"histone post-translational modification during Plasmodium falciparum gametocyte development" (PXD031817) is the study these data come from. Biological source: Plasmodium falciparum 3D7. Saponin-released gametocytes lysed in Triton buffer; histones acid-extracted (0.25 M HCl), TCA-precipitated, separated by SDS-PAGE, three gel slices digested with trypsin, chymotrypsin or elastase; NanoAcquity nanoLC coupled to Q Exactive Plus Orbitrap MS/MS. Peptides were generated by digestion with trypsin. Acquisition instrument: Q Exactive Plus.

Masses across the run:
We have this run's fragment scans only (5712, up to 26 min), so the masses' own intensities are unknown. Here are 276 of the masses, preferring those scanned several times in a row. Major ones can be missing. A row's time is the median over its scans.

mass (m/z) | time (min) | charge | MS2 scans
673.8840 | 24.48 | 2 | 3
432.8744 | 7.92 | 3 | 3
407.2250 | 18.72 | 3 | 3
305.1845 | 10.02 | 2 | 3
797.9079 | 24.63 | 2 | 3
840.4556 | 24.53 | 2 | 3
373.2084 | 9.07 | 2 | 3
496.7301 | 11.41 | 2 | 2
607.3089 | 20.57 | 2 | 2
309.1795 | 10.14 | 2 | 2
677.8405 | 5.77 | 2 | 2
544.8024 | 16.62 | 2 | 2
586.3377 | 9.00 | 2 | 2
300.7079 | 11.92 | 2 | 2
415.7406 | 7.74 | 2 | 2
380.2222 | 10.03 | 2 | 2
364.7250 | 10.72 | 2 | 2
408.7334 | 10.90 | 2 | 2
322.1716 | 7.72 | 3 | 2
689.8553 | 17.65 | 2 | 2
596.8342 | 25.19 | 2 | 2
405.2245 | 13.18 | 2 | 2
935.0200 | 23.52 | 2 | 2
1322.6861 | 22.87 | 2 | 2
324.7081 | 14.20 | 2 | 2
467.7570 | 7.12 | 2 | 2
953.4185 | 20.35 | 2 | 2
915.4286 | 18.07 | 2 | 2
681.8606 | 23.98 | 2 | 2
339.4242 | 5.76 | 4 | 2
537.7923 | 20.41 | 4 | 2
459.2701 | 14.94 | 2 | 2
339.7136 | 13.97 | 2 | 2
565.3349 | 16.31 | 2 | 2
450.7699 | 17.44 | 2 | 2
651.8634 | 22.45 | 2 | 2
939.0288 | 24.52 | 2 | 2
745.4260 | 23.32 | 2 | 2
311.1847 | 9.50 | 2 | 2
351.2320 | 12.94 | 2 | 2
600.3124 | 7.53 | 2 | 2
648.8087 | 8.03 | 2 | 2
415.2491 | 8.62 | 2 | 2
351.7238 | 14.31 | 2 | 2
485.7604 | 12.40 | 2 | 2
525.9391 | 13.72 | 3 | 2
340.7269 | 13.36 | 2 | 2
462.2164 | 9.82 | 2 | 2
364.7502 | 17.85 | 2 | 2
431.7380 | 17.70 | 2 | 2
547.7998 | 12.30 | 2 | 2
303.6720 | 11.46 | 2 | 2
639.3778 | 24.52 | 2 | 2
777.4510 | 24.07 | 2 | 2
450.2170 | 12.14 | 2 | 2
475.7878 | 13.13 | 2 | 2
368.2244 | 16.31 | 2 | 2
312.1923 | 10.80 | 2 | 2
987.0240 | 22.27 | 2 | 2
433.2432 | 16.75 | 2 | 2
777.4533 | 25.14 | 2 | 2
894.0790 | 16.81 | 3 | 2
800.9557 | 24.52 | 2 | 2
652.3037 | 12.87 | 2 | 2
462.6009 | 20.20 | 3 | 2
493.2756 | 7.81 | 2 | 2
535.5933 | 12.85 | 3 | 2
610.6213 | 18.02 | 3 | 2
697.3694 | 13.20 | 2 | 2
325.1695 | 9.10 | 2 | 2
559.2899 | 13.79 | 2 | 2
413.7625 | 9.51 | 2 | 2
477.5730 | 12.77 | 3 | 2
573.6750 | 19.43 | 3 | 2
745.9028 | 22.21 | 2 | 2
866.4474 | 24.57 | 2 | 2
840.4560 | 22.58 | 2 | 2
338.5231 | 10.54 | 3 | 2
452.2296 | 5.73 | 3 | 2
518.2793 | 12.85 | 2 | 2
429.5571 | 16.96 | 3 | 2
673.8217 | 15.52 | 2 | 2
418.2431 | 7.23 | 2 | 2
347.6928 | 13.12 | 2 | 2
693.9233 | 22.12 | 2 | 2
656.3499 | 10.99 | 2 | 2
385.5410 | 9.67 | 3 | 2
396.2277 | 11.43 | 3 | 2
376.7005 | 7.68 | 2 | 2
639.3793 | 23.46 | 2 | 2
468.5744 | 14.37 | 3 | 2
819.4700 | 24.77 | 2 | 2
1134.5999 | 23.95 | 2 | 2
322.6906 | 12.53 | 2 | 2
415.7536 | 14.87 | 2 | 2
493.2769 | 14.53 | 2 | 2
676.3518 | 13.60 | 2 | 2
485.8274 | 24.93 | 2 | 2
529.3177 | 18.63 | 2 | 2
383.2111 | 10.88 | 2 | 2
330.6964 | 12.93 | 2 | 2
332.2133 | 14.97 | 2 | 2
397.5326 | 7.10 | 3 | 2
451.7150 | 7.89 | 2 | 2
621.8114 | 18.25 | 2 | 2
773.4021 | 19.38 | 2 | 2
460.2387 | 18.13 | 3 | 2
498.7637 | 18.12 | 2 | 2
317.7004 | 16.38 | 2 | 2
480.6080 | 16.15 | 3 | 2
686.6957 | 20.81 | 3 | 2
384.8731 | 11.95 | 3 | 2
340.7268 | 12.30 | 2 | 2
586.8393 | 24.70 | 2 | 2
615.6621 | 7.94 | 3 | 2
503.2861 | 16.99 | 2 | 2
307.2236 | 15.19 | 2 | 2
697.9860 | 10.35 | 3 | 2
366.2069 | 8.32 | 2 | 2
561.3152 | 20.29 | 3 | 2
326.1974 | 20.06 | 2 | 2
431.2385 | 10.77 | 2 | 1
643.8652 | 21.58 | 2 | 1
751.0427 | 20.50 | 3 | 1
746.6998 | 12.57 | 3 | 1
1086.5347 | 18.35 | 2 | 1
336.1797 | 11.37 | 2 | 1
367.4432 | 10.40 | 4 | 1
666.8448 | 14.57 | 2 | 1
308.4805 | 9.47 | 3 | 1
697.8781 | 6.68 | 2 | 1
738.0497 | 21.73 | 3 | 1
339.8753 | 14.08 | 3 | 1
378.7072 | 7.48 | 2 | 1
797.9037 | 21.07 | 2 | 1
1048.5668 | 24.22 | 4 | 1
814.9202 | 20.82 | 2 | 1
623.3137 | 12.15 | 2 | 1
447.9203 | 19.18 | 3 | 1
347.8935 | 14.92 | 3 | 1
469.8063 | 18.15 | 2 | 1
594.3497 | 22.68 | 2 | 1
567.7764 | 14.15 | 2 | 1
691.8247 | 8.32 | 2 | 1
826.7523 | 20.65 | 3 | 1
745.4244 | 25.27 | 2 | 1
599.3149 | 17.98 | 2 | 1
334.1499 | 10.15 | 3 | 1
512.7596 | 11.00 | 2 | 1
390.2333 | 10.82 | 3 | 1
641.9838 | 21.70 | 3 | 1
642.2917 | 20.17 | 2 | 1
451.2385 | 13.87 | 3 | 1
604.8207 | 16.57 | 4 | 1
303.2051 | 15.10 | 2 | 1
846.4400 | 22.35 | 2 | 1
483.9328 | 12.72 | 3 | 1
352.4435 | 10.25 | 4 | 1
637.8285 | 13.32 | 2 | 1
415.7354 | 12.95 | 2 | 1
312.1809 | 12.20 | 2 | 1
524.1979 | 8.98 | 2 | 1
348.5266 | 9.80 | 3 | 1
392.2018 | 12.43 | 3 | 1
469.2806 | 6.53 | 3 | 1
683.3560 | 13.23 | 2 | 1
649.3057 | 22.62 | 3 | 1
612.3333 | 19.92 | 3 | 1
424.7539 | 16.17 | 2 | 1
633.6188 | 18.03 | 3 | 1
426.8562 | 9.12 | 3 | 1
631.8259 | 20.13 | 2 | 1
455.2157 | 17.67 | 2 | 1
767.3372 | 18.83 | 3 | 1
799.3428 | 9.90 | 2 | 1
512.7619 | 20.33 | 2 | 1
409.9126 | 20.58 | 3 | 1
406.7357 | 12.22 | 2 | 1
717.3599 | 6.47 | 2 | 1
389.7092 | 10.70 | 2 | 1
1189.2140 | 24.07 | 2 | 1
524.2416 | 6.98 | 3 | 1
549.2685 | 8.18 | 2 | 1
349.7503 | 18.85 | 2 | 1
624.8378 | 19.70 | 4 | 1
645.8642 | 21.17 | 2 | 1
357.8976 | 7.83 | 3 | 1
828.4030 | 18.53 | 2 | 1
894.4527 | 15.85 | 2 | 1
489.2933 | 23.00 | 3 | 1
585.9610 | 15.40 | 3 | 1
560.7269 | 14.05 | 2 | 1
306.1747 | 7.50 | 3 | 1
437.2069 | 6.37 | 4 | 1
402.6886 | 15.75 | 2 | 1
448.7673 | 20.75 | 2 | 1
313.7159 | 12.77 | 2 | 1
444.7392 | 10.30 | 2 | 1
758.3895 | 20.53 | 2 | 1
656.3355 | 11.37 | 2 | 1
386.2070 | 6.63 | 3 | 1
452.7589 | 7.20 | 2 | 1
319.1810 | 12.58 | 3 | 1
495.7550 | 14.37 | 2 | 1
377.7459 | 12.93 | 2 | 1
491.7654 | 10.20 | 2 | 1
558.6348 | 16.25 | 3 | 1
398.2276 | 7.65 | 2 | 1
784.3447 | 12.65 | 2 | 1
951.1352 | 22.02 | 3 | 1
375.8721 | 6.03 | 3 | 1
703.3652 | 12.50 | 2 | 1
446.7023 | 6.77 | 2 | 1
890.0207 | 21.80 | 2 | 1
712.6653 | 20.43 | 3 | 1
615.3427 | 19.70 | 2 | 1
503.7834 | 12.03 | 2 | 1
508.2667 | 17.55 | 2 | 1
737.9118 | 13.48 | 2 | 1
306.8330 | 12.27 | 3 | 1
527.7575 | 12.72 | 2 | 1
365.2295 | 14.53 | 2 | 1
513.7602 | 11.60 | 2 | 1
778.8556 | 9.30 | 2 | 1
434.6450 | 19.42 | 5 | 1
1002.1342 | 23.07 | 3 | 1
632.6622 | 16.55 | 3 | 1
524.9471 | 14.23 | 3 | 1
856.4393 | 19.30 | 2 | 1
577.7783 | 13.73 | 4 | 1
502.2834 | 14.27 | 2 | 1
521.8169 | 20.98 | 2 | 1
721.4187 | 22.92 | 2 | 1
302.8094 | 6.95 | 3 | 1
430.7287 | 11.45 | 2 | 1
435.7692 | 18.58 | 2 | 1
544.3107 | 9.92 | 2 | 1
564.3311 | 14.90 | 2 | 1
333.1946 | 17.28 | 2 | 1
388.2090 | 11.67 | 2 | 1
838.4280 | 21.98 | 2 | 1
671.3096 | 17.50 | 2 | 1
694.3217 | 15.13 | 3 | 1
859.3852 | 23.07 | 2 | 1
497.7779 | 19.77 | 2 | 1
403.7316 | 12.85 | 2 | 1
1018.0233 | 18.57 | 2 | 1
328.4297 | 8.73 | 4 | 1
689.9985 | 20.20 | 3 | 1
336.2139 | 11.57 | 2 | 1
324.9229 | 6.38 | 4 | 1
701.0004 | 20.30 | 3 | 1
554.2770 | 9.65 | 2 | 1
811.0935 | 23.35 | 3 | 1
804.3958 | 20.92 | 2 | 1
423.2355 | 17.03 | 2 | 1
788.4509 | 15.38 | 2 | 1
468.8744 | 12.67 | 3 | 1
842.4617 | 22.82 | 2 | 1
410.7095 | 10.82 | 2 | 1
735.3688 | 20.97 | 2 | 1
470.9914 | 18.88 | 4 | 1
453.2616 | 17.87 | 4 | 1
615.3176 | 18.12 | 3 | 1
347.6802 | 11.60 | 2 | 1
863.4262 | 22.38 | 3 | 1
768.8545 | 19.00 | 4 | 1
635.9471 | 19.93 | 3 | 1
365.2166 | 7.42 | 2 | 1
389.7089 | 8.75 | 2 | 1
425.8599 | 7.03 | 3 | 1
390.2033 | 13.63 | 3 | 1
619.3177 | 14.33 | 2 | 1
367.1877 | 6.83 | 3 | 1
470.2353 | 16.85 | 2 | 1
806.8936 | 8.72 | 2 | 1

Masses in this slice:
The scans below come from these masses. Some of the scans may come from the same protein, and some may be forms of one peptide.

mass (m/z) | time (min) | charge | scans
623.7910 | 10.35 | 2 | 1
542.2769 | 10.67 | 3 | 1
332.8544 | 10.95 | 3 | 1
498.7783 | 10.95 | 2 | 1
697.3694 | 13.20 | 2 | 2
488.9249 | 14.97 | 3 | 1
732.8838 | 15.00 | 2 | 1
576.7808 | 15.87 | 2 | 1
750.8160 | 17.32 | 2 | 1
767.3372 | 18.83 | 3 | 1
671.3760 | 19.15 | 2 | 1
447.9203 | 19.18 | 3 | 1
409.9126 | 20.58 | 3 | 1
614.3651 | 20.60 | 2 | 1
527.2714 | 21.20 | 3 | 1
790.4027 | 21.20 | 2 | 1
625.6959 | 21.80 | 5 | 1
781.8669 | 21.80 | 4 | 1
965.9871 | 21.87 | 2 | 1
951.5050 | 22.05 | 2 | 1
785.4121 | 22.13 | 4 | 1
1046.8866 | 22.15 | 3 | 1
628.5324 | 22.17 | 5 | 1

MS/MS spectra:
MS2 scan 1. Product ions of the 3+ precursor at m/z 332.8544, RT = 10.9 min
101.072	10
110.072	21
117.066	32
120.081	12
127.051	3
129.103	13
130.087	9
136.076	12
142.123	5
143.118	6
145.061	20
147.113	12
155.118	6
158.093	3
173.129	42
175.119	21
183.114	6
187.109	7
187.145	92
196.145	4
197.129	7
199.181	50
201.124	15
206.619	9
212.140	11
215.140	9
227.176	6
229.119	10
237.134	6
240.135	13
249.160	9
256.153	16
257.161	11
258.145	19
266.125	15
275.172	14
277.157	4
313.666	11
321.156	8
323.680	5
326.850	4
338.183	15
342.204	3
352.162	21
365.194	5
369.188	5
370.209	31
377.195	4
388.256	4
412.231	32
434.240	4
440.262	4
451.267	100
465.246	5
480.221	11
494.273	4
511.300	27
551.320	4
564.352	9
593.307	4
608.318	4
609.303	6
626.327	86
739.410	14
Identified fragments:
y1	147.113
y2	275.172
y3	412.231
y3 2+	206.619
y4	511.300
y4 2+	256.153
y5	626.327
y5 2+	313.666
y6	739.410
y6 2+	370.209
b2	145.061
b3	258.145
y1-H2O	129.103
y1-NH3	130.087
y2-H2O	257.161
y4-NH3	494.273
y5-H2O	608.318
y5-NH3	609.303
b2-H2O	127.051
b3-H2O	240.135
a2	117.066
precursor-H2O 3+	326.850
internal LID	342.204
internal DVH	352.162
internal VHQ	365.194
internal IDVH	465.246
internal DVHQ	480.221
immonium Q	101.072
immonium H	110.072
Assignment: GSLIDVHQK
Estimated probability: 0.99

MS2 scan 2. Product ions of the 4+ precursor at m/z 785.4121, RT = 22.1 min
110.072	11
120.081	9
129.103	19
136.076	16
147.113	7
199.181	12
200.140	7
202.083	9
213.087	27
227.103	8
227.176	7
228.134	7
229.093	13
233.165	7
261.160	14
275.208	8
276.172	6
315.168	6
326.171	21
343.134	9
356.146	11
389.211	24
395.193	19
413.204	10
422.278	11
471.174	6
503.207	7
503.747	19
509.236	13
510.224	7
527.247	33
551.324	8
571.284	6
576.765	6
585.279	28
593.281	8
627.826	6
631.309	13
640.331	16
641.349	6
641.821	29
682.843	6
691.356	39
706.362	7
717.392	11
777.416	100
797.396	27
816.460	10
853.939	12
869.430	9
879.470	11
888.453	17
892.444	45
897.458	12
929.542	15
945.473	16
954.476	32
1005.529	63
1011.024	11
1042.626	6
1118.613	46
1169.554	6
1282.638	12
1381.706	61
Identified fragments:
y1	147.113
y2	275.208
y3	422.278
y4	551.324
y6	777.416
y6 2+	389.211
y7	892.444
y8	1005.529
y9	1118.613
y15 2+	879.470
b2	229.093
b3	343.134
b5	593.281
b6	706.362
b7	869.430
b8 2+	503.747
b9	1169.554
b9 2+	585.279
b10	1282.638
b10 2+	641.821
b11	1381.706
b11 2+	691.356
b13 2+	797.396
b14 2+	853.939
b15 2+	897.458
b16 2+	954.476
b17 2+	1011.024
y1-H2O	129.103
b9-NH3 2+	576.765
b11-NH3 2+	682.843
b15-H2O 2+	888.453
b16-H2O 2+	945.473
internal IL-CO	199.181
internal NI-CO	200.140
internal SN	202.083
internal PD	213.087
internal PE	227.103
internal IL	227.176
internal NI	228.134
internal FK	276.172
internal LSN	315.168
internal PDL	326.171
internal PEE	356.146
internal PDLS	413.204
internal DPEE	471.174
internal PDLSN	527.247
internal PEEFK	631.309
internal PDLSNI	640.331
immonium H	110.072
immonium F	120.081
immonium Y	136.076
Assignment: NNNIHLYHYLVPDLSNILIDPEEFKK
Estimated probability: 0.99
Probable co-eluting peptide: ATVQQLLVSDIVQR (2+, m/z 785.45): y6 717.392, y7 816.460, y8 929.542, y9 1042.626

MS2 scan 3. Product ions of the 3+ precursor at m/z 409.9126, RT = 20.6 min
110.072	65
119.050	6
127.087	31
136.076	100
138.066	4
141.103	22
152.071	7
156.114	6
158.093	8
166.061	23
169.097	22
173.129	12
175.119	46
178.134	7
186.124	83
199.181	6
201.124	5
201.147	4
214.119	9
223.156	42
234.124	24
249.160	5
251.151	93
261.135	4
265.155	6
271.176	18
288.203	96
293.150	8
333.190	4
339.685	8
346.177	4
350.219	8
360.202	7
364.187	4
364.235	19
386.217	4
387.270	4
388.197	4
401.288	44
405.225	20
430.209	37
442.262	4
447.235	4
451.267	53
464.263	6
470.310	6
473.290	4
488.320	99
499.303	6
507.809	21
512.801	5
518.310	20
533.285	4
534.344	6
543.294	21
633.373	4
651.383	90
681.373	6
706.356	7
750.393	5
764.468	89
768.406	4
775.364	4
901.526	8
Identified fragments:
y1	175.119
y2	288.203
y3	401.288
y3 2+	201.147
y4	488.320
y5	651.383
y6	764.468
y7	901.526
y7 2+	451.267
y8 2+	507.809
b2	214.119
b4	464.263
y1-NH3	158.093
y2-NH3	271.176
y4-H2O	470.310
y5-H2O	633.373
y7-H2O 2+	442.262
b4-NH3	447.235
a2	186.124
internal SI-CO	173.129
internal SI	201.124
internal LH-CO	223.156
internal LH	251.151
internal IYS-H2O	346.177
internal VLH	350.219
internal IYS	364.187
internal LHI	364.235
immonium H	110.072
immonium Y	136.076
Assignment: NVLHIYSILR
Estimated probability: 0.99

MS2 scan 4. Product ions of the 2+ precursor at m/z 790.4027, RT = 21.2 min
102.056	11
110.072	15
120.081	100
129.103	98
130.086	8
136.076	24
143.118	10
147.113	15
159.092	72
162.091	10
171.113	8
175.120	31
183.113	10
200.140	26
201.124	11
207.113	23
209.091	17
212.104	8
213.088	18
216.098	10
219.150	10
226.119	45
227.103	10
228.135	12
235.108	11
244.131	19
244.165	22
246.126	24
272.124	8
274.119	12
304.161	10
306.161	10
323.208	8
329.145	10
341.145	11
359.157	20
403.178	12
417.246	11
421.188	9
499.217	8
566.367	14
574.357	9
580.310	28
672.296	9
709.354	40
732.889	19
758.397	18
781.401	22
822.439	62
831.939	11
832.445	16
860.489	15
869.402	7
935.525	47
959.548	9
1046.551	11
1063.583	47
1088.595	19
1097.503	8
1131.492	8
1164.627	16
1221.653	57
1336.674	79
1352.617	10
Identified fragments:
y1	175.120
y2	304.161
y3	417.246
y4	580.310
y5	709.354
y6	822.439
y7	935.525
y8	1063.583
y9	1164.627
y10	1221.653
y11	1336.674
y12 2+	732.889
b2	244.131
b3	359.157
y8-NH3	1046.551
b2-H2O	226.119
b2-NH3	227.103
b3-H2O	341.145
b5-H2O	499.217
precursor-H2O 2+	781.401
immonium E	102.056
immonium Y	136.076
Assignment: DKDGTQIIEYLER
Estimated probability: 0.99

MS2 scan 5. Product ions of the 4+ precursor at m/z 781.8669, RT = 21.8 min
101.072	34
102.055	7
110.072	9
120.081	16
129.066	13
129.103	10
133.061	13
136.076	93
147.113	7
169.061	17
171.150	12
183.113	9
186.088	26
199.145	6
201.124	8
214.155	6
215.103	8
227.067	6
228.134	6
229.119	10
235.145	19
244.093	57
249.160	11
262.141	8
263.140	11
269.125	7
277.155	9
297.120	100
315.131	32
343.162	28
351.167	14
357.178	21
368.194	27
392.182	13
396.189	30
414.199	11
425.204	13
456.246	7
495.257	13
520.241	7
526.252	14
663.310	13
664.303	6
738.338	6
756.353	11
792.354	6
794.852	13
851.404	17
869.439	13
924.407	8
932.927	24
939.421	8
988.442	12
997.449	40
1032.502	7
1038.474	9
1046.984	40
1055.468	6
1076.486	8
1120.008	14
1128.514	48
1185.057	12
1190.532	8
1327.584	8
Identified fragments:
y1	147.113
y2	262.141
y3	425.204
y4	526.252
y5	663.310
y6	792.354
y7	939.421
y8	1076.486
y9	1190.532
y10	1327.584
y10 2+	664.303
y12 2+	794.852
y14 2+	932.927
y15 2+	997.449
y16 2+	1046.984
y17 2+	1128.514
y18 2+	1185.057
b3	315.131
b4	414.199
b7	756.353
b8	869.439
b9	1032.502
y1-H2O	129.103
y14-NH3 2+	924.407
y15-H2O 2+	988.442
y16-NH3 2+	1038.474
y17-NH3 2+	1120.008
b2-H2O	169.061
b3-H2O	297.120
b4-H2O	396.189
b5-H2O	495.257
b7-H2O	738.338
a1	102.055
internal VV-CO	171.150
internal GQ	186.088
internal VV	199.145
internal VE-CO	201.124
internal VD	215.103
internal QV	228.134
internal VE	229.119
internal YV-CO	235.145
internal DQ	244.093
internal IY-CO	249.160
internal YV	263.140
internal IY	277.155
internal VDQ	343.162
internal DQI	357.178
internal YVE	392.182
internal VDQI	456.246
internal DQIY	520.241
immonium Q	101.072
immonium H	110.072
immonium F	120.081
immonium Y	136.076
Assignment: EGQVVDQIYVEYINFHNHFEHTYDK
Estimated probability: 0.99

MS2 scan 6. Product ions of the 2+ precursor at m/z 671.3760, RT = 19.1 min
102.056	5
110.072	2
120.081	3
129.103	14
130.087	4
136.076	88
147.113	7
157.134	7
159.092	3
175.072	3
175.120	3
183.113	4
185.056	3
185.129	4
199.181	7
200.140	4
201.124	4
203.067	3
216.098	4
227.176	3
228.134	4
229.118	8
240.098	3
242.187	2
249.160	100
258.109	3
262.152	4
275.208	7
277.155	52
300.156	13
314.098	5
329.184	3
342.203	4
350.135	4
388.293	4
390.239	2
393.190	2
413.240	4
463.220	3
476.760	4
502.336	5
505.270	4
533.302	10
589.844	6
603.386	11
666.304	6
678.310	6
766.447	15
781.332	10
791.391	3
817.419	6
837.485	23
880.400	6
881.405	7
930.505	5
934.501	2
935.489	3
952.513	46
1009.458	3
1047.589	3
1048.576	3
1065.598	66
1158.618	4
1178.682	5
Identified fragments:
y1	147.113
y2	275.208
y3	388.293
y4	502.336
y5	603.386
y6	766.447
y7	837.485
y8	952.513
y8 2+	476.760
y9	1065.598
y9 2+	533.302
y10	1178.682
y10 2+	589.844
b2	277.155
b3	390.239
b4	505.270
y1-H2O	129.103
y1-NH3	130.087
y8-H2O	934.501
y8-NH3	935.489
y9-H2O	1047.589
y9-NH3	1048.576
a2	249.160
internal LL-CO	199.181
internal NL-CO	200.140
internal LD-CO	201.124
internal TN	216.098
internal LL	227.176
internal NL	228.134
internal LD	229.118
internal LK	242.187
internal LDA	300.156
internal TNL	329.184
internal LLD	342.203
internal DAY	350.135
internal LLDA	413.240
internal LDAY	463.220
immonium Y	136.076
Assignment: YLLDAYTNLKK
Estimated probability: 0.99
Probable co-eluting peptide: DSEQVDSWMSR (2+, m/z 670.28): y1 175.120, b2 203.067, y2 262.152, y3 393.190, y5 666.304, y6 781.332, y7 880.400

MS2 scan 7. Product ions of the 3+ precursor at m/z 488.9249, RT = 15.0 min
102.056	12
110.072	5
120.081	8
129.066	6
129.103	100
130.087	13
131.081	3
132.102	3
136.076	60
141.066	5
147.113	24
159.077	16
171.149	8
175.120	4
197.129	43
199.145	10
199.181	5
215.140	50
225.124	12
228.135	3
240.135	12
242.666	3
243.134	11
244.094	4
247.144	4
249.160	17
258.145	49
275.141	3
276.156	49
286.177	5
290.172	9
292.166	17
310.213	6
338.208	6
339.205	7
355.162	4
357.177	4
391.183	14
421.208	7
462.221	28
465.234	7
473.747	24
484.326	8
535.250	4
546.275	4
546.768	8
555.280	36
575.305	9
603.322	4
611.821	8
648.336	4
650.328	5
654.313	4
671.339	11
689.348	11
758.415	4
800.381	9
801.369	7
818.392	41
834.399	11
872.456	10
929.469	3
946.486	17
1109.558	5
Identified fragments:
y1	147.113
y2	276.156
y3	391.183
y4	462.221
y5	575.305
y6	689.348
y7	818.392
y8	946.486
y8 2+	473.747
y9	1109.558
y9 2+	555.280
y10 2+	611.821
b2	243.134
y1-H2O	129.103
y1-NH3	130.087
y2-H2O	258.145
y6-H2O	671.339
y7-H2O	800.381
y7-NH3	801.369
y8-NH3 2+	465.234
y9-H2O 2+	546.275
y9-NH3 2+	546.768
b2-H2O	225.124
b3-H2O	338.208
b6-H2O	758.415
b7-H2O	872.456
a1	102.056
a2	215.140
internal NL	228.135
internal EN	244.094
internal YK	292.166
internal ENL	357.177
internal YKE	421.208
internal YKEN	535.250
immonium Y	136.076
Assignment: ELIYKENLADEK
Estimated probability: 0.99

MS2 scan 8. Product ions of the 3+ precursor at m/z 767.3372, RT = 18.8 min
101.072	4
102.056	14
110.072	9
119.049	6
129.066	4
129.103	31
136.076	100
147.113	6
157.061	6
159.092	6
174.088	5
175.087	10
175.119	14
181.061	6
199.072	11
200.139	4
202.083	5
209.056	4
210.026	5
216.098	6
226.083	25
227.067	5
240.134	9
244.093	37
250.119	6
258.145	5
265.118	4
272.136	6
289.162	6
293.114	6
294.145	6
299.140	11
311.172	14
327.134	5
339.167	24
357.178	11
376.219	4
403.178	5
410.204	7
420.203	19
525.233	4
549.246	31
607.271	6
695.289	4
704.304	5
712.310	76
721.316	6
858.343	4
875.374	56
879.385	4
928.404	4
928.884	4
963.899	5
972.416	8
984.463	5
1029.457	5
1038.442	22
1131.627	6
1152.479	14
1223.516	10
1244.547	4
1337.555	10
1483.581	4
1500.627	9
Identified fragments:
y1	175.119
y2	289.162
y3	420.203
y4	549.246
y5	712.310
y6	875.374
y7	1038.442
y8	1152.479
y9	1223.516
y10	1337.555
y11	1500.627
y13 2+	879.385
y15 2+	972.416
b2	244.093
b3	357.178
y2-NH3	272.136
y3-NH3	403.178
y5-NH3	695.289
y6-NH3	858.343
y15-NH3 2+	963.899
b2-H2O	226.083
b2-NH3	227.067
b3-H2O	339.167
b4-H2O	410.204
b5-H2O	525.233
b11-H2O	1244.547
a1	102.056
a2	216.098
internal EK-H2O	240.134
internal EK	258.145
internal YE-CO	265.118
internal YE	293.114
internal YY-CO	299.140
internal YY	327.134
immonium Y	136.076
Assignment: ENLADEKYNANYYYEMNR
Estimated probability: 0.99

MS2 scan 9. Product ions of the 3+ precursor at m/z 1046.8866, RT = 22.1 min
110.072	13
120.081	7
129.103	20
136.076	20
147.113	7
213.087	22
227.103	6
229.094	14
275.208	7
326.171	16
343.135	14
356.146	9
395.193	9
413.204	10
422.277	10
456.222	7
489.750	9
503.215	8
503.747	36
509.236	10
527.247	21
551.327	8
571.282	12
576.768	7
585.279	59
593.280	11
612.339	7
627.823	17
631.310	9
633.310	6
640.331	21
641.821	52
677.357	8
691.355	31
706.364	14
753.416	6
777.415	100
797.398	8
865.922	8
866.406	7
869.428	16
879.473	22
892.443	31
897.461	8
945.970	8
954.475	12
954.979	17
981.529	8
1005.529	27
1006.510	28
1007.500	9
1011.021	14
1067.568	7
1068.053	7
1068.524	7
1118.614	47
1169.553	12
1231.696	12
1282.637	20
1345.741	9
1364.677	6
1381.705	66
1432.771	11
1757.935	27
The same neutral mass as scan 2, at another charge and at about the same time. The peaks in common include that scan's y1, y2, y3, y6, y7, y8, y9 and y15 2+.
Identified fragments:
y1	147.113
y2	275.208
y3	422.277
y6	777.415
y7	892.443
y8	1005.529
y9	1118.614
y10	1231.696
y11	1345.741
y12	1432.771
y15	1757.935
y15 2+	879.473
b2	229.094
b3	343.135
b4	456.222
b5	593.280
b6	706.364
b7	869.428
b8 2+	503.747
b9	1169.553
b9 2+	585.279
b10	1282.637
b10 2+	641.821
b11	1381.705
b11 2+	691.355
b13 2+	797.398
b15 2+	897.461
b16 2+	954.475
b17 2+	1011.021
b18 2+	1067.568
y1-H2O	129.103
b9-NH3 2+	576.768
b10-NH3 2+	633.310
b11-NH3	1364.677
b16-NH3 2+	945.970
internal PD	213.087
internal PE	227.103
internal PDL	326.171
internal PEE	356.146
internal PDLS	413.204
internal PEEF	503.215
internal PDLSN	527.247
internal PEEFK	631.310
internal PDLSNI	640.331
immonium H	110.072
immonium F	120.081
immonium Y	136.076
b16 2+ isotope	954.979
Assignment: NNNIHLYHYLVPDLSNILIDPEEFKK
Estimated probability: 0.99

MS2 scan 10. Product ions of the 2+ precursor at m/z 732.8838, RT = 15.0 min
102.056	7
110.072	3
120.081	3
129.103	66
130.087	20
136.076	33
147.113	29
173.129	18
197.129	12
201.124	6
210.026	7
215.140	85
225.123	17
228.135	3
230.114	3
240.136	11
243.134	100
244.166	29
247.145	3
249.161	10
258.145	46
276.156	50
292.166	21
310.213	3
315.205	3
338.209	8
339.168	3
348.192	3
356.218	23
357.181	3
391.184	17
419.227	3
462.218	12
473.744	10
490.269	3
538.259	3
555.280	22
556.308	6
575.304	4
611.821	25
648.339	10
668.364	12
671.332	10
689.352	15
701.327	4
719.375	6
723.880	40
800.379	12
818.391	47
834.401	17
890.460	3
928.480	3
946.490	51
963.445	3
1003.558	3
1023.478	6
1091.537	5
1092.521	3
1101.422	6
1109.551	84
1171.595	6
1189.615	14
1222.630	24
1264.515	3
The same neutral mass as scan 7, at another charge and at about the same time. Recurring here: scan 7's y5, y6, y7, y8, y8 2+, y9, y9 2+ and y10 2+.
Identified fragments:
y1	147.113
y2	276.156
y3	391.184
y4	462.218
y5	575.304
y6	689.352
y7	818.391
y8	946.490
y8 2+	473.744
y9	1109.551
y9 2+	555.280
y10	1222.630
y10 2+	611.821
y11 2+	668.364
b2	243.134
b3	356.218
b7	890.460
b8	1003.558
b10	1189.615
y1-H2O	129.103
y1-NH3	130.087
y2-H2O	258.145
y6-H2O	671.332
y7-H2O	800.379
y8-H2O	928.480
y9-H2O	1091.537
y9-NH3	1092.521
b2-H2O	225.123
b3-H2O	338.209
b10-H2O	1171.595
a1	102.056
a2	215.140
precursor-H2O 2+	723.880
internal NL	228.135
internal YK	292.166
internal ENL-H2O	339.168
internal ENL	357.181
immonium Y	136.076
Assignment: ELIYKENLADEK
Estimated probability: 0.99

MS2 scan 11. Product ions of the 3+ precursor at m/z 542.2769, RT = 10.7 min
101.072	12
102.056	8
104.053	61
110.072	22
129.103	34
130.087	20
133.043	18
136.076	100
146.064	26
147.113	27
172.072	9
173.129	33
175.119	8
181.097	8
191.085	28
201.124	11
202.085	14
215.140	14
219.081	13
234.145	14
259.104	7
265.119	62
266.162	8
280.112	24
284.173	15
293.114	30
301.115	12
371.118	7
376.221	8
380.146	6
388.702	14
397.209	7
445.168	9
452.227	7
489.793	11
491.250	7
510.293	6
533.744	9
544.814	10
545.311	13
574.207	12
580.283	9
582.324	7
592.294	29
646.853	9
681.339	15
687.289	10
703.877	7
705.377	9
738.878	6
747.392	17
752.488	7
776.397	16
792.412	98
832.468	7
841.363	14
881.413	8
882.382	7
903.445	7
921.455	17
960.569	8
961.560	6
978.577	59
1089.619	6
Identified fragments:
y1	147.113
y2	284.173
y8	978.577
y8 2+	489.793
y11 2+	646.853
y12 2+	703.877
y13 2+	747.392
b2	219.081
y1-H2O	129.103
y1-NH3	130.087
y2-H2O	266.162
y8-H2O	960.569
y9-NH3	1089.619
y9-H2O 2+	544.814
y9-NH3 2+	545.311
y13-NH3 2+	738.878
a2	191.085
internal SNG	259.104
internal NGE	301.115
internal PELNK	582.324
immonium Q	101.072
immonium E	102.056
immonium M	104.053
immonium H	110.072
Assignment: MSNGEQPELNKLHK
Estimated probability: 0.99
Probable co-eluting peptide: YESITDTQK (2+, m/z 542.76): b2 293.114, y3 376.221, b3 380.146, y4 491.250, y5 592.294, y6 705.377, y7 792.412, y8 921.455

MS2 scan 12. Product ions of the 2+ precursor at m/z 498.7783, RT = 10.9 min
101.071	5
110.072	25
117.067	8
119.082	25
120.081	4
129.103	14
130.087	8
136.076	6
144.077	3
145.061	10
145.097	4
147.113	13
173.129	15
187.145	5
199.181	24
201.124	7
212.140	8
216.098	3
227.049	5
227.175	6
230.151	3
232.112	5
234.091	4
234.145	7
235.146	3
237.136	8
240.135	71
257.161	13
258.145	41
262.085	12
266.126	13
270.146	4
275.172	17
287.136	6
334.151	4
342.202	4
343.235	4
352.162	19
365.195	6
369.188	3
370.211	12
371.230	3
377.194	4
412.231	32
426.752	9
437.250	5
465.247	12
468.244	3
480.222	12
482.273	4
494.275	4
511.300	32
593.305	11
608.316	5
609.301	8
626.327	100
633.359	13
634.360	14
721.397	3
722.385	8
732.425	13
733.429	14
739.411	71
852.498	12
The same neutral mass as scan 1, at another charge and at about the same time. The peaks in common include scan 1's b3, y1, y2, y3, y4, y5, y6 and y6 2+.
Identified fragments:
y1	147.113
y2	275.172
y3	412.231
y4	511.300
y5	626.327
y6	739.411
y6 2+	370.211
y7	852.498
y7 2+	426.752
b2	145.061
b3	258.145
b4	371.230
b7	722.385
y1-H2O	129.103
y1-NH3	130.087
y2-H2O	257.161
y4-NH3	494.275
y5-H2O	608.316
y5-NH3	609.301
y6-H2O	721.397
b3-H2O	240.135
b5-H2O	468.244
a2	117.067
a3	230.151
a4	343.235
internal SL-CO	173.129
internal LI-CO	199.181
internal SL	201.124
internal LI	227.175
internal VH	237.136
internal HQ	266.126
internal LID	342.202
internal DVH	352.162
internal VHQ	365.195
internal IDVH	465.247
internal DVHQ	480.222
immonium Q	101.071
immonium H	110.072
Assignment: GSLIDVHQK
Estimated probability: 0.99

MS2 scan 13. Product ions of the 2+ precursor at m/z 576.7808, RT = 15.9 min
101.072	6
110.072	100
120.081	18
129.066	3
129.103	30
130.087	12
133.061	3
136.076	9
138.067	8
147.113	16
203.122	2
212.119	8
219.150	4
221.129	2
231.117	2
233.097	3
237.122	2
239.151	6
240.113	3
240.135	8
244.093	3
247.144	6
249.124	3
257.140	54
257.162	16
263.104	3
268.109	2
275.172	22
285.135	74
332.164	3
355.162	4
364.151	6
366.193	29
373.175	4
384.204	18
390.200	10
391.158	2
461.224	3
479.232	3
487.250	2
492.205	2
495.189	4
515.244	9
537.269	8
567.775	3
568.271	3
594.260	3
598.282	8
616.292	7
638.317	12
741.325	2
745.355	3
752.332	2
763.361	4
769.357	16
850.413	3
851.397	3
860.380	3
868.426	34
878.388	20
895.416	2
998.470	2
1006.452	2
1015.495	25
Identified fragments:
y1	147.113
y2	275.172
y3	390.200
y4	537.269
y5	638.317
y6	769.357
y7	868.426
y8	1015.495
b2	285.135
b3	384.204
b4	515.244
b5	616.292
b6	763.361
b7	878.388
b8	1006.452
y1-H2O	129.103
y1-NH3	130.087
y2-H2O	257.162
y3-NH3	373.175
y6-NH3	752.332
y7-H2O	850.413
y7-NH3	851.397
y8-NH3	998.470
b3-H2O	366.193
b4-H2O 2+	249.124
b5-H2O	598.282
b6-H2O	745.355
b7-H2O	860.380
a2	257.140
a4	487.250
precursor-H2O 2+	567.775
precursor-NH3 2+	568.271
internal VM-CO	203.122
internal FV-CO	219.150
internal VM	231.117
internal MT	233.097
internal DQ	244.093
internal FV	247.144
internal FD	263.104
internal VMT	332.164
internal TFD	364.151
internal FVMT	479.232
internal MTFD	495.189
immonium Q	101.072
immonium H	110.072
immonium F	120.081
Assignment: HFVMTFDQK
Estimated probability: 0.99

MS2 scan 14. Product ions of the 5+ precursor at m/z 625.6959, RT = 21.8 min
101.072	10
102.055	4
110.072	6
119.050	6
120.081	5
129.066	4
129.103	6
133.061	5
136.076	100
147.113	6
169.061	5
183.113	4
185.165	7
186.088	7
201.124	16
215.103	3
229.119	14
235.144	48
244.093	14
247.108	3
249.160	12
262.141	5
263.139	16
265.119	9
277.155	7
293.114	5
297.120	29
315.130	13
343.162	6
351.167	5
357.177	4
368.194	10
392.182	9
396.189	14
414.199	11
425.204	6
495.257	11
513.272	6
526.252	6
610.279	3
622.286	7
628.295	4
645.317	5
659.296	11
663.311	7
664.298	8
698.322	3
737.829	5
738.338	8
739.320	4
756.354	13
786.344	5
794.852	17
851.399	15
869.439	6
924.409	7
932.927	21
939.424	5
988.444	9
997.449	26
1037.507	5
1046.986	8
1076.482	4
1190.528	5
Same neutral mass as scan 5, in a different charge state and at about the same time. The peaks in common include that scan's y7, y8, y9, y10 2+, y12 2+, y14 2+, y15 2+ and y16 2+.
Identified fragments:
y1	147.113
y2	262.141
y3	425.204
y4	526.252
y5	663.311
y7	939.424
y8	1076.482
y9	1190.528
y10 2+	664.298
y11 2+	737.829
y12 2+	794.852
y13 2+	851.399
y14 2+	932.927
y14 3+	622.286
y15 2+	997.449
y16 2+	1046.986
y16 3+	698.322
b3	315.130
b4	414.199
b5	513.272
b6	628.295
b7	756.354
b8	869.439
y1-H2O	129.103
y12-NH3 2+	786.344
y14-NH3 2+	924.409
y15-H2O 2+	988.444
b2-H2O	169.061
b3-H2O	297.120
b4-H2O	396.189
b5-H2O	495.257
b6-H2O	610.279
b7-H2O	738.338
a1	102.055
internal GQ	186.088
internal VE-CO	201.124
internal VD	215.103
internal VE	229.119
internal YV-CO	235.144
internal DQ	244.093
internal TY-H2O	247.108
internal IY-CO	249.160
internal YV	263.139
internal TY	265.119
internal IY	277.155
internal EY	293.114
internal VDQ	343.162
internal DQI	357.177
internal YVE	392.182
immonium Q	101.072
immonium H	110.072
immonium F	120.081
immonium Y	136.076
Assignment: EGQVVDQIYVEYINFHNHFEHTYDK
Estimated probability: 0.99

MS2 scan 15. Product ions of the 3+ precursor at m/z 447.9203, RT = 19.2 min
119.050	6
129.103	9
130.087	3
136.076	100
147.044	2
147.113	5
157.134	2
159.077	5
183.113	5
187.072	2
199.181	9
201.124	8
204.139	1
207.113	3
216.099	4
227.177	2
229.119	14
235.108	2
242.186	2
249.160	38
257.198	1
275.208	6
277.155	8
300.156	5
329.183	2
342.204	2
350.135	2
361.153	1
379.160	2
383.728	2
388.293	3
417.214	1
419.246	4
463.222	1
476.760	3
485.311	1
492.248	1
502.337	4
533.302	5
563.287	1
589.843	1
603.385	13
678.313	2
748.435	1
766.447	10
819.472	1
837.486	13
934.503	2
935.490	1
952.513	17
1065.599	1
The same neutral mass as scan 6, in a different charge state and at about the same time. Recurring here: that scan's y5, y6, y7, y8, y8 2+, y9, y9 2+ and y10 2+.
Identified fragments:
y1	147.113
y2	275.208
y3	388.293
y4	502.337
y5	603.385
y6	766.447
y6 2+	383.728
y7	837.486
y7 2+	419.246
y8	952.513
y8 2+	476.760
y9	1065.599
y9 2+	533.302
y10 2+	589.843
b2	277.155
y1-H2O	129.103
y1-NH3	130.087
y2-H2O	257.198
y4-NH3	485.311
y6-H2O	748.435
y7-H2O	819.472
y8-H2O	934.503
y8-NH3	935.490
a2	249.160
internal DA-CO	159.077
internal DA	187.072
internal LL-CO	199.181
internal LD-CO	201.124
internal AY-CO	207.113
internal TN	216.099
internal LL	227.177
internal LD	229.119
internal AY	235.108
internal LK	242.186
internal LDA	300.156
internal TNL	329.183
internal LLD	342.204
internal DAY	350.135
internal YTN-H2O	361.153
internal YTN	379.160
internal LDAY	463.222
internal YTNL	492.248
immonium Y	136.076
Assignment: YLLDAYTNLKK
Estimated probability: 0.99

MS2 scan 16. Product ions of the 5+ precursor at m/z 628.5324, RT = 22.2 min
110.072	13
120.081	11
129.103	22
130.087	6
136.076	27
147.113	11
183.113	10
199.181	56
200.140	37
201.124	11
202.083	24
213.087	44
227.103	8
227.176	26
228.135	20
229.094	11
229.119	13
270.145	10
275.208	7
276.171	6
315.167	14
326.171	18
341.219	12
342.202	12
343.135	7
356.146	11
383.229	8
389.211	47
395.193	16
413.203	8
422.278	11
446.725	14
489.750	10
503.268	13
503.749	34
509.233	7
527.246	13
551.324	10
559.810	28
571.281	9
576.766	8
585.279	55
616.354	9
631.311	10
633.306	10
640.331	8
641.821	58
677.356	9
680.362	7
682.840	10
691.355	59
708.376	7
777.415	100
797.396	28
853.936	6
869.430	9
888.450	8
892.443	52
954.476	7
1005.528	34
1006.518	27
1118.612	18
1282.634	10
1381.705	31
Same neutral mass as scan 2, in a different charge state and at about the same time. Shared peaks include that scan's y2, y3, y4, y6, y6 2+, y7, y8 and y9.
Identified fragments:
y1	147.113
y2	275.208
y3	422.278
y4	551.324
y5	680.362
y6	777.415
y6 2+	389.211
y7	892.443
y7 2+	446.725
y8	1005.528
y8 2+	503.268
y9	1118.612
y9 2+	559.810
y10 2+	616.354
b2	229.094
b3	343.135
b7	869.430
b8 2+	503.749
b9 2+	585.279
b10	1282.634
b10 2+	641.821
b11	1381.705
b11 2+	691.355
b13 2+	797.396
b14 2+	853.936
b16 2+	954.476
y1-H2O	129.103
y1-NH3	130.087
y12-NH3 2+	708.376
b9-NH3 2+	576.766
b10-NH3 2+	633.306
b11-NH3 2+	682.840
b15-H2O 2+	888.450
internal LS-H2O	183.113
internal IL-CO	199.181
internal NI-CO	200.140
internal LS	201.124
internal SN	202.083
internal PD	213.087
internal PE	227.103
internal IL	227.176
internal NI	228.135
internal DL	229.119
internal FK	276.171
internal LSN	315.167
internal PDL	326.171
internal NIL	341.219
internal LID	342.202
internal PEE	356.146
internal PDLS	413.203
internal PDLSN	527.246
internal PEEFK	631.311
internal PDLSNI	640.331
immonium H	110.072
immonium F	120.081
immonium Y	136.076
Assignment: NNNIHLYHYLVPDLSNILIDPEEFKK
Estimated probability: 0.99

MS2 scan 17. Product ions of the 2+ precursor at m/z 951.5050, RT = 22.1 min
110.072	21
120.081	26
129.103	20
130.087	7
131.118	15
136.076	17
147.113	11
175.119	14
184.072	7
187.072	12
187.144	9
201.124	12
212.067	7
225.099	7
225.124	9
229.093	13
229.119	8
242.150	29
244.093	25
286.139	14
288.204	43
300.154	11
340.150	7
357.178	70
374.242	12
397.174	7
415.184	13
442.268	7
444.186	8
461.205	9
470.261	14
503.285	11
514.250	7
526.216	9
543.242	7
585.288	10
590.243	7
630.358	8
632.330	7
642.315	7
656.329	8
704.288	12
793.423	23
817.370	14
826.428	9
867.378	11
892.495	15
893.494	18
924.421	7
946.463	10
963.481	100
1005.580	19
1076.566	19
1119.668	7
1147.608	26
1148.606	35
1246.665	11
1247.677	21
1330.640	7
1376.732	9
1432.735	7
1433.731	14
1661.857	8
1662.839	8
Identified fragments:
y1	147.113
y3	374.242
y4	503.285
y5	632.330
y8	963.481
y9	1076.566
y10	1147.608
y11	1246.665
y13	1432.735
b2	242.150
b3	357.178
b4	470.261
b6	656.329
b8	826.428
y1-H2O	129.103
y1-NH3	130.087
y8-NH3	946.463
b2-NH3	225.124
b3-NH3	340.150
a4	442.268
internal GE	187.072
internal DL-CO	201.124
internal DL	229.119
internal QD	244.093
internal DLG	286.139
internal LGE	300.154
internal DLGE	415.184
internal PSFE	461.205
internal PSFEE	590.243
internal PSFEEN	704.288
immonium F	120.081
y10 isotope	1148.606
Assignment: IQDLGEVAIPSFEENIK
Estimated probability: 0.90
Probable co-eluting peptide: NNNTVSHVIEDHDEEILVYLNDIR (3+, m/z 951.14): y1 175.119, b2 229.093, y2 288.204, b4 444.186, y5 630.358, y6 793.423, y7 892.495, y8 1005.580

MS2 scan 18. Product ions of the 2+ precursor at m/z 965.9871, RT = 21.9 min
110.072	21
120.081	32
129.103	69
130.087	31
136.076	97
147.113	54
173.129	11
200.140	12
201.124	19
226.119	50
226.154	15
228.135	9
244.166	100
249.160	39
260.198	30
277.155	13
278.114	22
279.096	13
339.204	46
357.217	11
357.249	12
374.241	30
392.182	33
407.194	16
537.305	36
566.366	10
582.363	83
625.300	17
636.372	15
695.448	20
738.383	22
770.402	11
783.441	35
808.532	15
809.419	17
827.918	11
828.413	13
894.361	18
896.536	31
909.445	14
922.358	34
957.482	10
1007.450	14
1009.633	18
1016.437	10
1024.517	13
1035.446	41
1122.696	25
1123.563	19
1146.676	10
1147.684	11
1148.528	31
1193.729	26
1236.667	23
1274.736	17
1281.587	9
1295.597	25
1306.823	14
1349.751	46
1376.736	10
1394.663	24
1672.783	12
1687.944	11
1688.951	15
Identified fragments:
y1	147.113
y2	260.198
y3	374.241
y4	537.305
y5	636.372
y6	783.441
y9	1146.676
y11	1376.736
y12 2+	770.402
y13 2+	827.918
y14 2+	909.445
b2	277.155
b3	392.182
b7	922.358
b8	1035.446
b9	1148.528
b10	1295.597
b11	1394.663
y1-H2O	129.103
y1-NH3	130.087
y3-NH3	357.217
a2	249.160
a7	894.361
a8	1007.450
internal NI-CO	200.140
internal NI	228.135
internal YN	278.114
immonium H	110.072
immonium F	120.081
immonium Y	136.076
y13 2+ isotope	828.413
y9 isotope	1147.684
Assignment: IYDYDDHLIFVYNIK
Estimated probability: 0.99

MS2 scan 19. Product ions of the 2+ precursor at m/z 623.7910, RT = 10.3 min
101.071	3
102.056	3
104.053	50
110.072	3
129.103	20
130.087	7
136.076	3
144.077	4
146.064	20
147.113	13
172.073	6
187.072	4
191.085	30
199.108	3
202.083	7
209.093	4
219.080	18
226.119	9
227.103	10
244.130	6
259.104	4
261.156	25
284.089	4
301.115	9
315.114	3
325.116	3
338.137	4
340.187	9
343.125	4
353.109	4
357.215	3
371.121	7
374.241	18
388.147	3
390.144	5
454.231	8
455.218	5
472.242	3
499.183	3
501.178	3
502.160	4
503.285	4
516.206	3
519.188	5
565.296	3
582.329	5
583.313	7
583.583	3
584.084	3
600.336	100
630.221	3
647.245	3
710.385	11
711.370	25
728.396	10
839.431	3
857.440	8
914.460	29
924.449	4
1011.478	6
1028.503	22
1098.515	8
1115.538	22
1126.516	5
Against scan 11, this peptide measures about 378.24 Da lighter. Recurring here: scan 11's b2 and y1. Moved by the same mass: scan 11's y8 to 600.336 (y5 here).
Identified fragments:
y1	147.113
y2	261.156
y3	374.241
y4	503.285
y5	600.336
y6	728.396
y7	857.440
y8	914.460
y9	1028.503
y10	1115.538
b2	219.080
b4	390.144
b5	519.188
b6	647.245
y1-H2O	129.103
y1-NH3	130.087
y2-NH3	244.130
y3-NH3	357.215
y5-H2O	582.329
y5-NH3	583.313
y6-H2O	710.385
y6-NH3	711.370
y7-H2O	839.431
y9-NH3	1011.478
y10-NH3	1098.515
b3-H2O	315.114
b5-H2O	501.178
b5-NH3	502.160
b6-NH3	630.221
a2	191.085
internal NG-CO	144.077
internal NG	172.073
internal GE	187.072
internal PE-CO	199.108
internal SN	202.083
internal PE-H2O	209.093
internal QP	226.119
internal PE	227.103
internal SNG	259.104
internal NGE	301.115
internal PEL	340.187
internal SNGE	388.147
internal PELN	454.231
immonium Q	101.071
immonium E	102.056
immonium M	104.053
Assignment: MSNGEQPELNK
Estimated probability: 0.99

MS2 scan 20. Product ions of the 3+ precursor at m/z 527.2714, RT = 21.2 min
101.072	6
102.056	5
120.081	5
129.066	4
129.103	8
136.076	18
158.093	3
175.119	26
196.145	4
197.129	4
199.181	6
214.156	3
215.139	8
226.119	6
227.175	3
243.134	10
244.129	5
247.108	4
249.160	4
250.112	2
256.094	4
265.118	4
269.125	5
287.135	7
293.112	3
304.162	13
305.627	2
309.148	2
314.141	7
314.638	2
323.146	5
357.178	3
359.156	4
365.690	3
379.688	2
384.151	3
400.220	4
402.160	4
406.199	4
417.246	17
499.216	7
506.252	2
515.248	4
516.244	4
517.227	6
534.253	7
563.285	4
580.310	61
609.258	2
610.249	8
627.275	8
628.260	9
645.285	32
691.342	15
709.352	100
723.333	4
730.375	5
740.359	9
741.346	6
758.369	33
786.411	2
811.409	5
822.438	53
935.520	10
Same neutral mass as scan 4, in a different charge state and at about the same time. Recurring here: scan 4's b3, y1, y2, y3, y4, y5, y6 and y7.
Identified fragments:
y1	175.119
y2	304.162
y3	417.246
y4	580.310
y5	709.352
y6	822.438
y7	935.520
b2	244.129
b3	359.156
b5	517.227
b6	645.285
b6 2+	323.146
b7	758.369
b7 2+	379.688
y1-NH3	158.093
y2-NH3	287.135
y3-NH3	400.220
y4-NH3	563.285
y5-H2O	691.342
b2-H2O	226.119
b5-H2O	499.216
b5-H2O 2+	250.112
b6-H2O	627.275
b6-NH3	628.260
b6-H2O 2+	314.141
b7-H2O	740.359
b7-NH3	741.346
a7	730.375
internal II-CO	199.181
internal IE-CO	215.139
internal II	227.175
internal IE	243.134
internal EY-CO	265.118
internal EY	293.112
internal DGTQ	402.160
internal IEY	406.199
immonium Q	101.072
immonium E	102.056
immonium Y	136.076
Assignment: DKDGTQIIEYLER
Estimated probability: 0.98

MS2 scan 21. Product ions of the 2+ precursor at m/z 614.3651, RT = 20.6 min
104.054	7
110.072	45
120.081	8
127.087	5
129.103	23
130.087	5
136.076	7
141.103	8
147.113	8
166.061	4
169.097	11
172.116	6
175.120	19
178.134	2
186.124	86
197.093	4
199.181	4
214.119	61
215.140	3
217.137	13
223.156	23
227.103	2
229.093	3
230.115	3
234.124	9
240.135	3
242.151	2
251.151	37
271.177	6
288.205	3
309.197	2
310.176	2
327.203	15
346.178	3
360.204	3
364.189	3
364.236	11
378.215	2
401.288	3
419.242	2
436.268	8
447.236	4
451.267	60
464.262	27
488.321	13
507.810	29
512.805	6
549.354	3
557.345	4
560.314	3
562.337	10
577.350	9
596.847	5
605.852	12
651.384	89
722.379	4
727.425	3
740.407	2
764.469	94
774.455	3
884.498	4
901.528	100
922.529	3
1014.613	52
Same neutral mass as scan 3, at another charge and at about the same time. The peaks in common include that scan's y2, y3, y4, y5, y6, y7, y7 2+ and y8 2+.
Identified fragments:
y1	175.120
y2	288.205
y3	401.288
y4	488.321
y5	651.384
y6	764.469
y7	901.528
y7 2+	451.267
y8	1014.613
y8 2+	507.810
y9 2+	557.345
b2	214.119
b3	327.203
b4	464.262
b5	577.350
b6	740.407
y2-NH3	271.177
y7-NH3	884.498
b2-NH3	197.093
b3-H2O	309.197
b3-NH3	310.176
b4-NH3	447.236
a2	186.124
a4	436.268
a5	549.354
precursor-NH3 2+	605.852
internal LH-CO	223.156
internal LH	251.151
internal IYS-H2O	346.178
internal IYS	364.189
internal LHI	364.236
immonium H	110.072
immonium Y	136.076
Assignment: NVLHIYSILR
Estimated probability: 0.99

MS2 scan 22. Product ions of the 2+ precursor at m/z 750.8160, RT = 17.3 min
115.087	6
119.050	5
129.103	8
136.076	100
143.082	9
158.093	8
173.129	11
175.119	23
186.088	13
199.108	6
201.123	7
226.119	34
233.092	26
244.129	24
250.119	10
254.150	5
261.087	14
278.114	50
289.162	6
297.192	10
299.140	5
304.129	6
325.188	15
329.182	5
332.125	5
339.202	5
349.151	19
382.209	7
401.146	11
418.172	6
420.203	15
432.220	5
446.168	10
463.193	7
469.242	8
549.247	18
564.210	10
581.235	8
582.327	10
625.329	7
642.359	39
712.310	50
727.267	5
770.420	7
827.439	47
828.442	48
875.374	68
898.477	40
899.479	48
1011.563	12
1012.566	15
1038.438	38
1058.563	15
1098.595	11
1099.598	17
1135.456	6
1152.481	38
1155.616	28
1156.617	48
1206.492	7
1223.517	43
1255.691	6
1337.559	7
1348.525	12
Against scan 8, this peptide measures about 799.37 Da lighter. The peaks in common include that scan's y3, y4, y5, y6, y7, y8, y9 and y10.
Identified fragments:
y1	175.119
y2	289.162
y3	420.203
y4	549.247
y5	712.310
y6	875.374
y7	1038.438
y8	1152.481
y9	1223.517
y10	1337.559
b2	278.114
b3	349.151
b4	463.193
y1-NH3	158.093
y8-NH3	1135.456
y9-NH3	1206.492
b2-NH3	261.087
b3-NH3	332.125
b4-NH3	446.168
a2	250.119
internal NA	186.088
immonium Y	136.076
Assignment: YNANYYYEMNR
Estimated probability: 0.99

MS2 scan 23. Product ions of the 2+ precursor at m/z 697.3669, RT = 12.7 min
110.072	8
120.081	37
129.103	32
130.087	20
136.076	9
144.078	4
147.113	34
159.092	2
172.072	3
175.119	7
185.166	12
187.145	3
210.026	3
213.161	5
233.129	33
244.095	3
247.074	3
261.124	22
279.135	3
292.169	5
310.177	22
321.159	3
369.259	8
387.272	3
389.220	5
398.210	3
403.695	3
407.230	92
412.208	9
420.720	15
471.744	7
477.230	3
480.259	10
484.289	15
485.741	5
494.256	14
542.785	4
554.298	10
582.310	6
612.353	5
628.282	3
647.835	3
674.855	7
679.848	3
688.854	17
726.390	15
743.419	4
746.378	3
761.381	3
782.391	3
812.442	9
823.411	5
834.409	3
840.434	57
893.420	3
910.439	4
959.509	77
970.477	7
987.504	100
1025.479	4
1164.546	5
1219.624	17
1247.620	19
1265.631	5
Identified fragments:
y1	147.113
y2	310.177
y3	407.230
y4	554.298
y6	782.391
y7	910.439
y8	1025.479
y10 2+	647.835
b2	213.161
b3	369.259
b4	484.289
b5	612.353
b6	726.390
b7	840.434
b7 2+	420.720
b8	987.504
b8 2+	494.256
b9 2+	542.785
b10	1247.620
y1-H2O	129.103
y1-NH3	130.087
y2-H2O	292.169
y3-H2O	389.220
y7-NH3	893.420
y9-NH3	1164.546
b7-NH3	823.411
b7-NH3 2+	412.208
b8-NH3	970.477
b8-NH3 2+	485.741
a2	185.166
a7	812.442
a8	959.509
a10	1219.624
precursor-NH3 2+	688.854
internal PY-CO	233.129
internal DQ	244.095
internal PY	261.124
immonium F	120.081
immonium Y	136.076
Assignment: VIRDQNNFPYK
Estimated probability: 0.99

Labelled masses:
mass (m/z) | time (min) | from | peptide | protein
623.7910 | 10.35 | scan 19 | MSNGEQPELNK | Osmiophilic body protein G377 (Q8I4T3)
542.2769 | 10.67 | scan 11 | MSNGEQPELNKLHK | Osmiophilic body protein G377 (Q8I4T3)
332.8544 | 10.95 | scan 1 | GSLIDVHQK | Osmiophilic body protein G377 (Q8I4T3)
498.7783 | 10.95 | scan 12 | GSLIDVHQK | Osmiophilic body protein G377 (Q8I4T3)
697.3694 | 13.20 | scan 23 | VIRDQNNFPYK | Osmiophilic body protein G377 (Q8I4T3)
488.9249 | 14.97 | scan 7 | ELIYKENLADEK | Osmiophilic body protein G377 (Q8I4T3)
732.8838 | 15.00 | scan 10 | ELIYKENLADEK | Osmiophilic body protein G377 (Q8I4T3)
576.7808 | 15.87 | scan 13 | HFVMTFDQK | Osmiophilic body protein G377 (Q8I4T3)
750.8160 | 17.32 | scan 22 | YNANYYYEMNR | Osmiophilic body protein G377 (Q8I4T3)
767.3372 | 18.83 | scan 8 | ENLADEKYNANYYYEMNR | Osmiophilic body protein G377 (Q8I4T3)
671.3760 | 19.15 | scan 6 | YLLDAYTNLKK | Osmiophilic body protein G377 (Q8I4T3)
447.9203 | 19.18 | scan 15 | YLLDAYTNLKK | Osmiophilic body protein G377 (Q8I4T3)
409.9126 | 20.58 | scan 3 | NVLHIYSILR | Osmiophilic body protein G377 (Q8I4T3)
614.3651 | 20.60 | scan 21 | NVLHIYSILR | Osmiophilic body protein G377 (Q8I4T3)
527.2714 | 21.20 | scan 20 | DKDGTQIIEYLER | Osmiophilic body protein G377 (Q8I4T3)
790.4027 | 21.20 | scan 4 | DKDGTQIIEYLER | Osmiophilic body protein G377 (Q8I4T3)
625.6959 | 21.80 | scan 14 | EGQVVDQIYVEYINFHNHFEHTYDK | Osmiophilic body protein G377 (Q8I4T3)
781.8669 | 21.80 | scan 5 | EGQVVDQIYVEYINFHNHFEHTYDK | Osmiophilic body protein G377 (Q8I4T3)
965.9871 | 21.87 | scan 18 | IYDYDDHLIFVYNIK | Osmiophilic body protein G377 (Q8I4T3)
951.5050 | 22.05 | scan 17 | IQDLGEVAIPSFEENIK | Osmiophilic body protein G377 (Q8I4T3)
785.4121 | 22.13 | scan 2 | NNNIHLYHYLVPDLSNILIDPEEFKK | Osmiophilic body protein G377 (Q8I4T3)
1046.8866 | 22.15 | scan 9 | NNNIHLYHYLVPDLSNILIDPEEFKK | Osmiophilic body protein G377 (Q8I4T3)
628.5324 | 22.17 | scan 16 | NNNIHLYHYLVPDLSNILIDPEEFKK | Osmiophilic body protein G377 (Q8I4T3)

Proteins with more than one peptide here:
- Scans 1, 2, 3, 4, 5, 6, 7, 8, 9, 10, 11, 12, 13, 14, 15, 16, 17, 18, 19, 20, 21, 22 and 23: 15 peptides of Osmiophilic body protein G377 (PF3D7_1250100, Q8I4T3). These scans cover residues 1663-1709, 1730-1746, 1749-1780, 1784-1859 and 1991-2001 of its 3119 residues.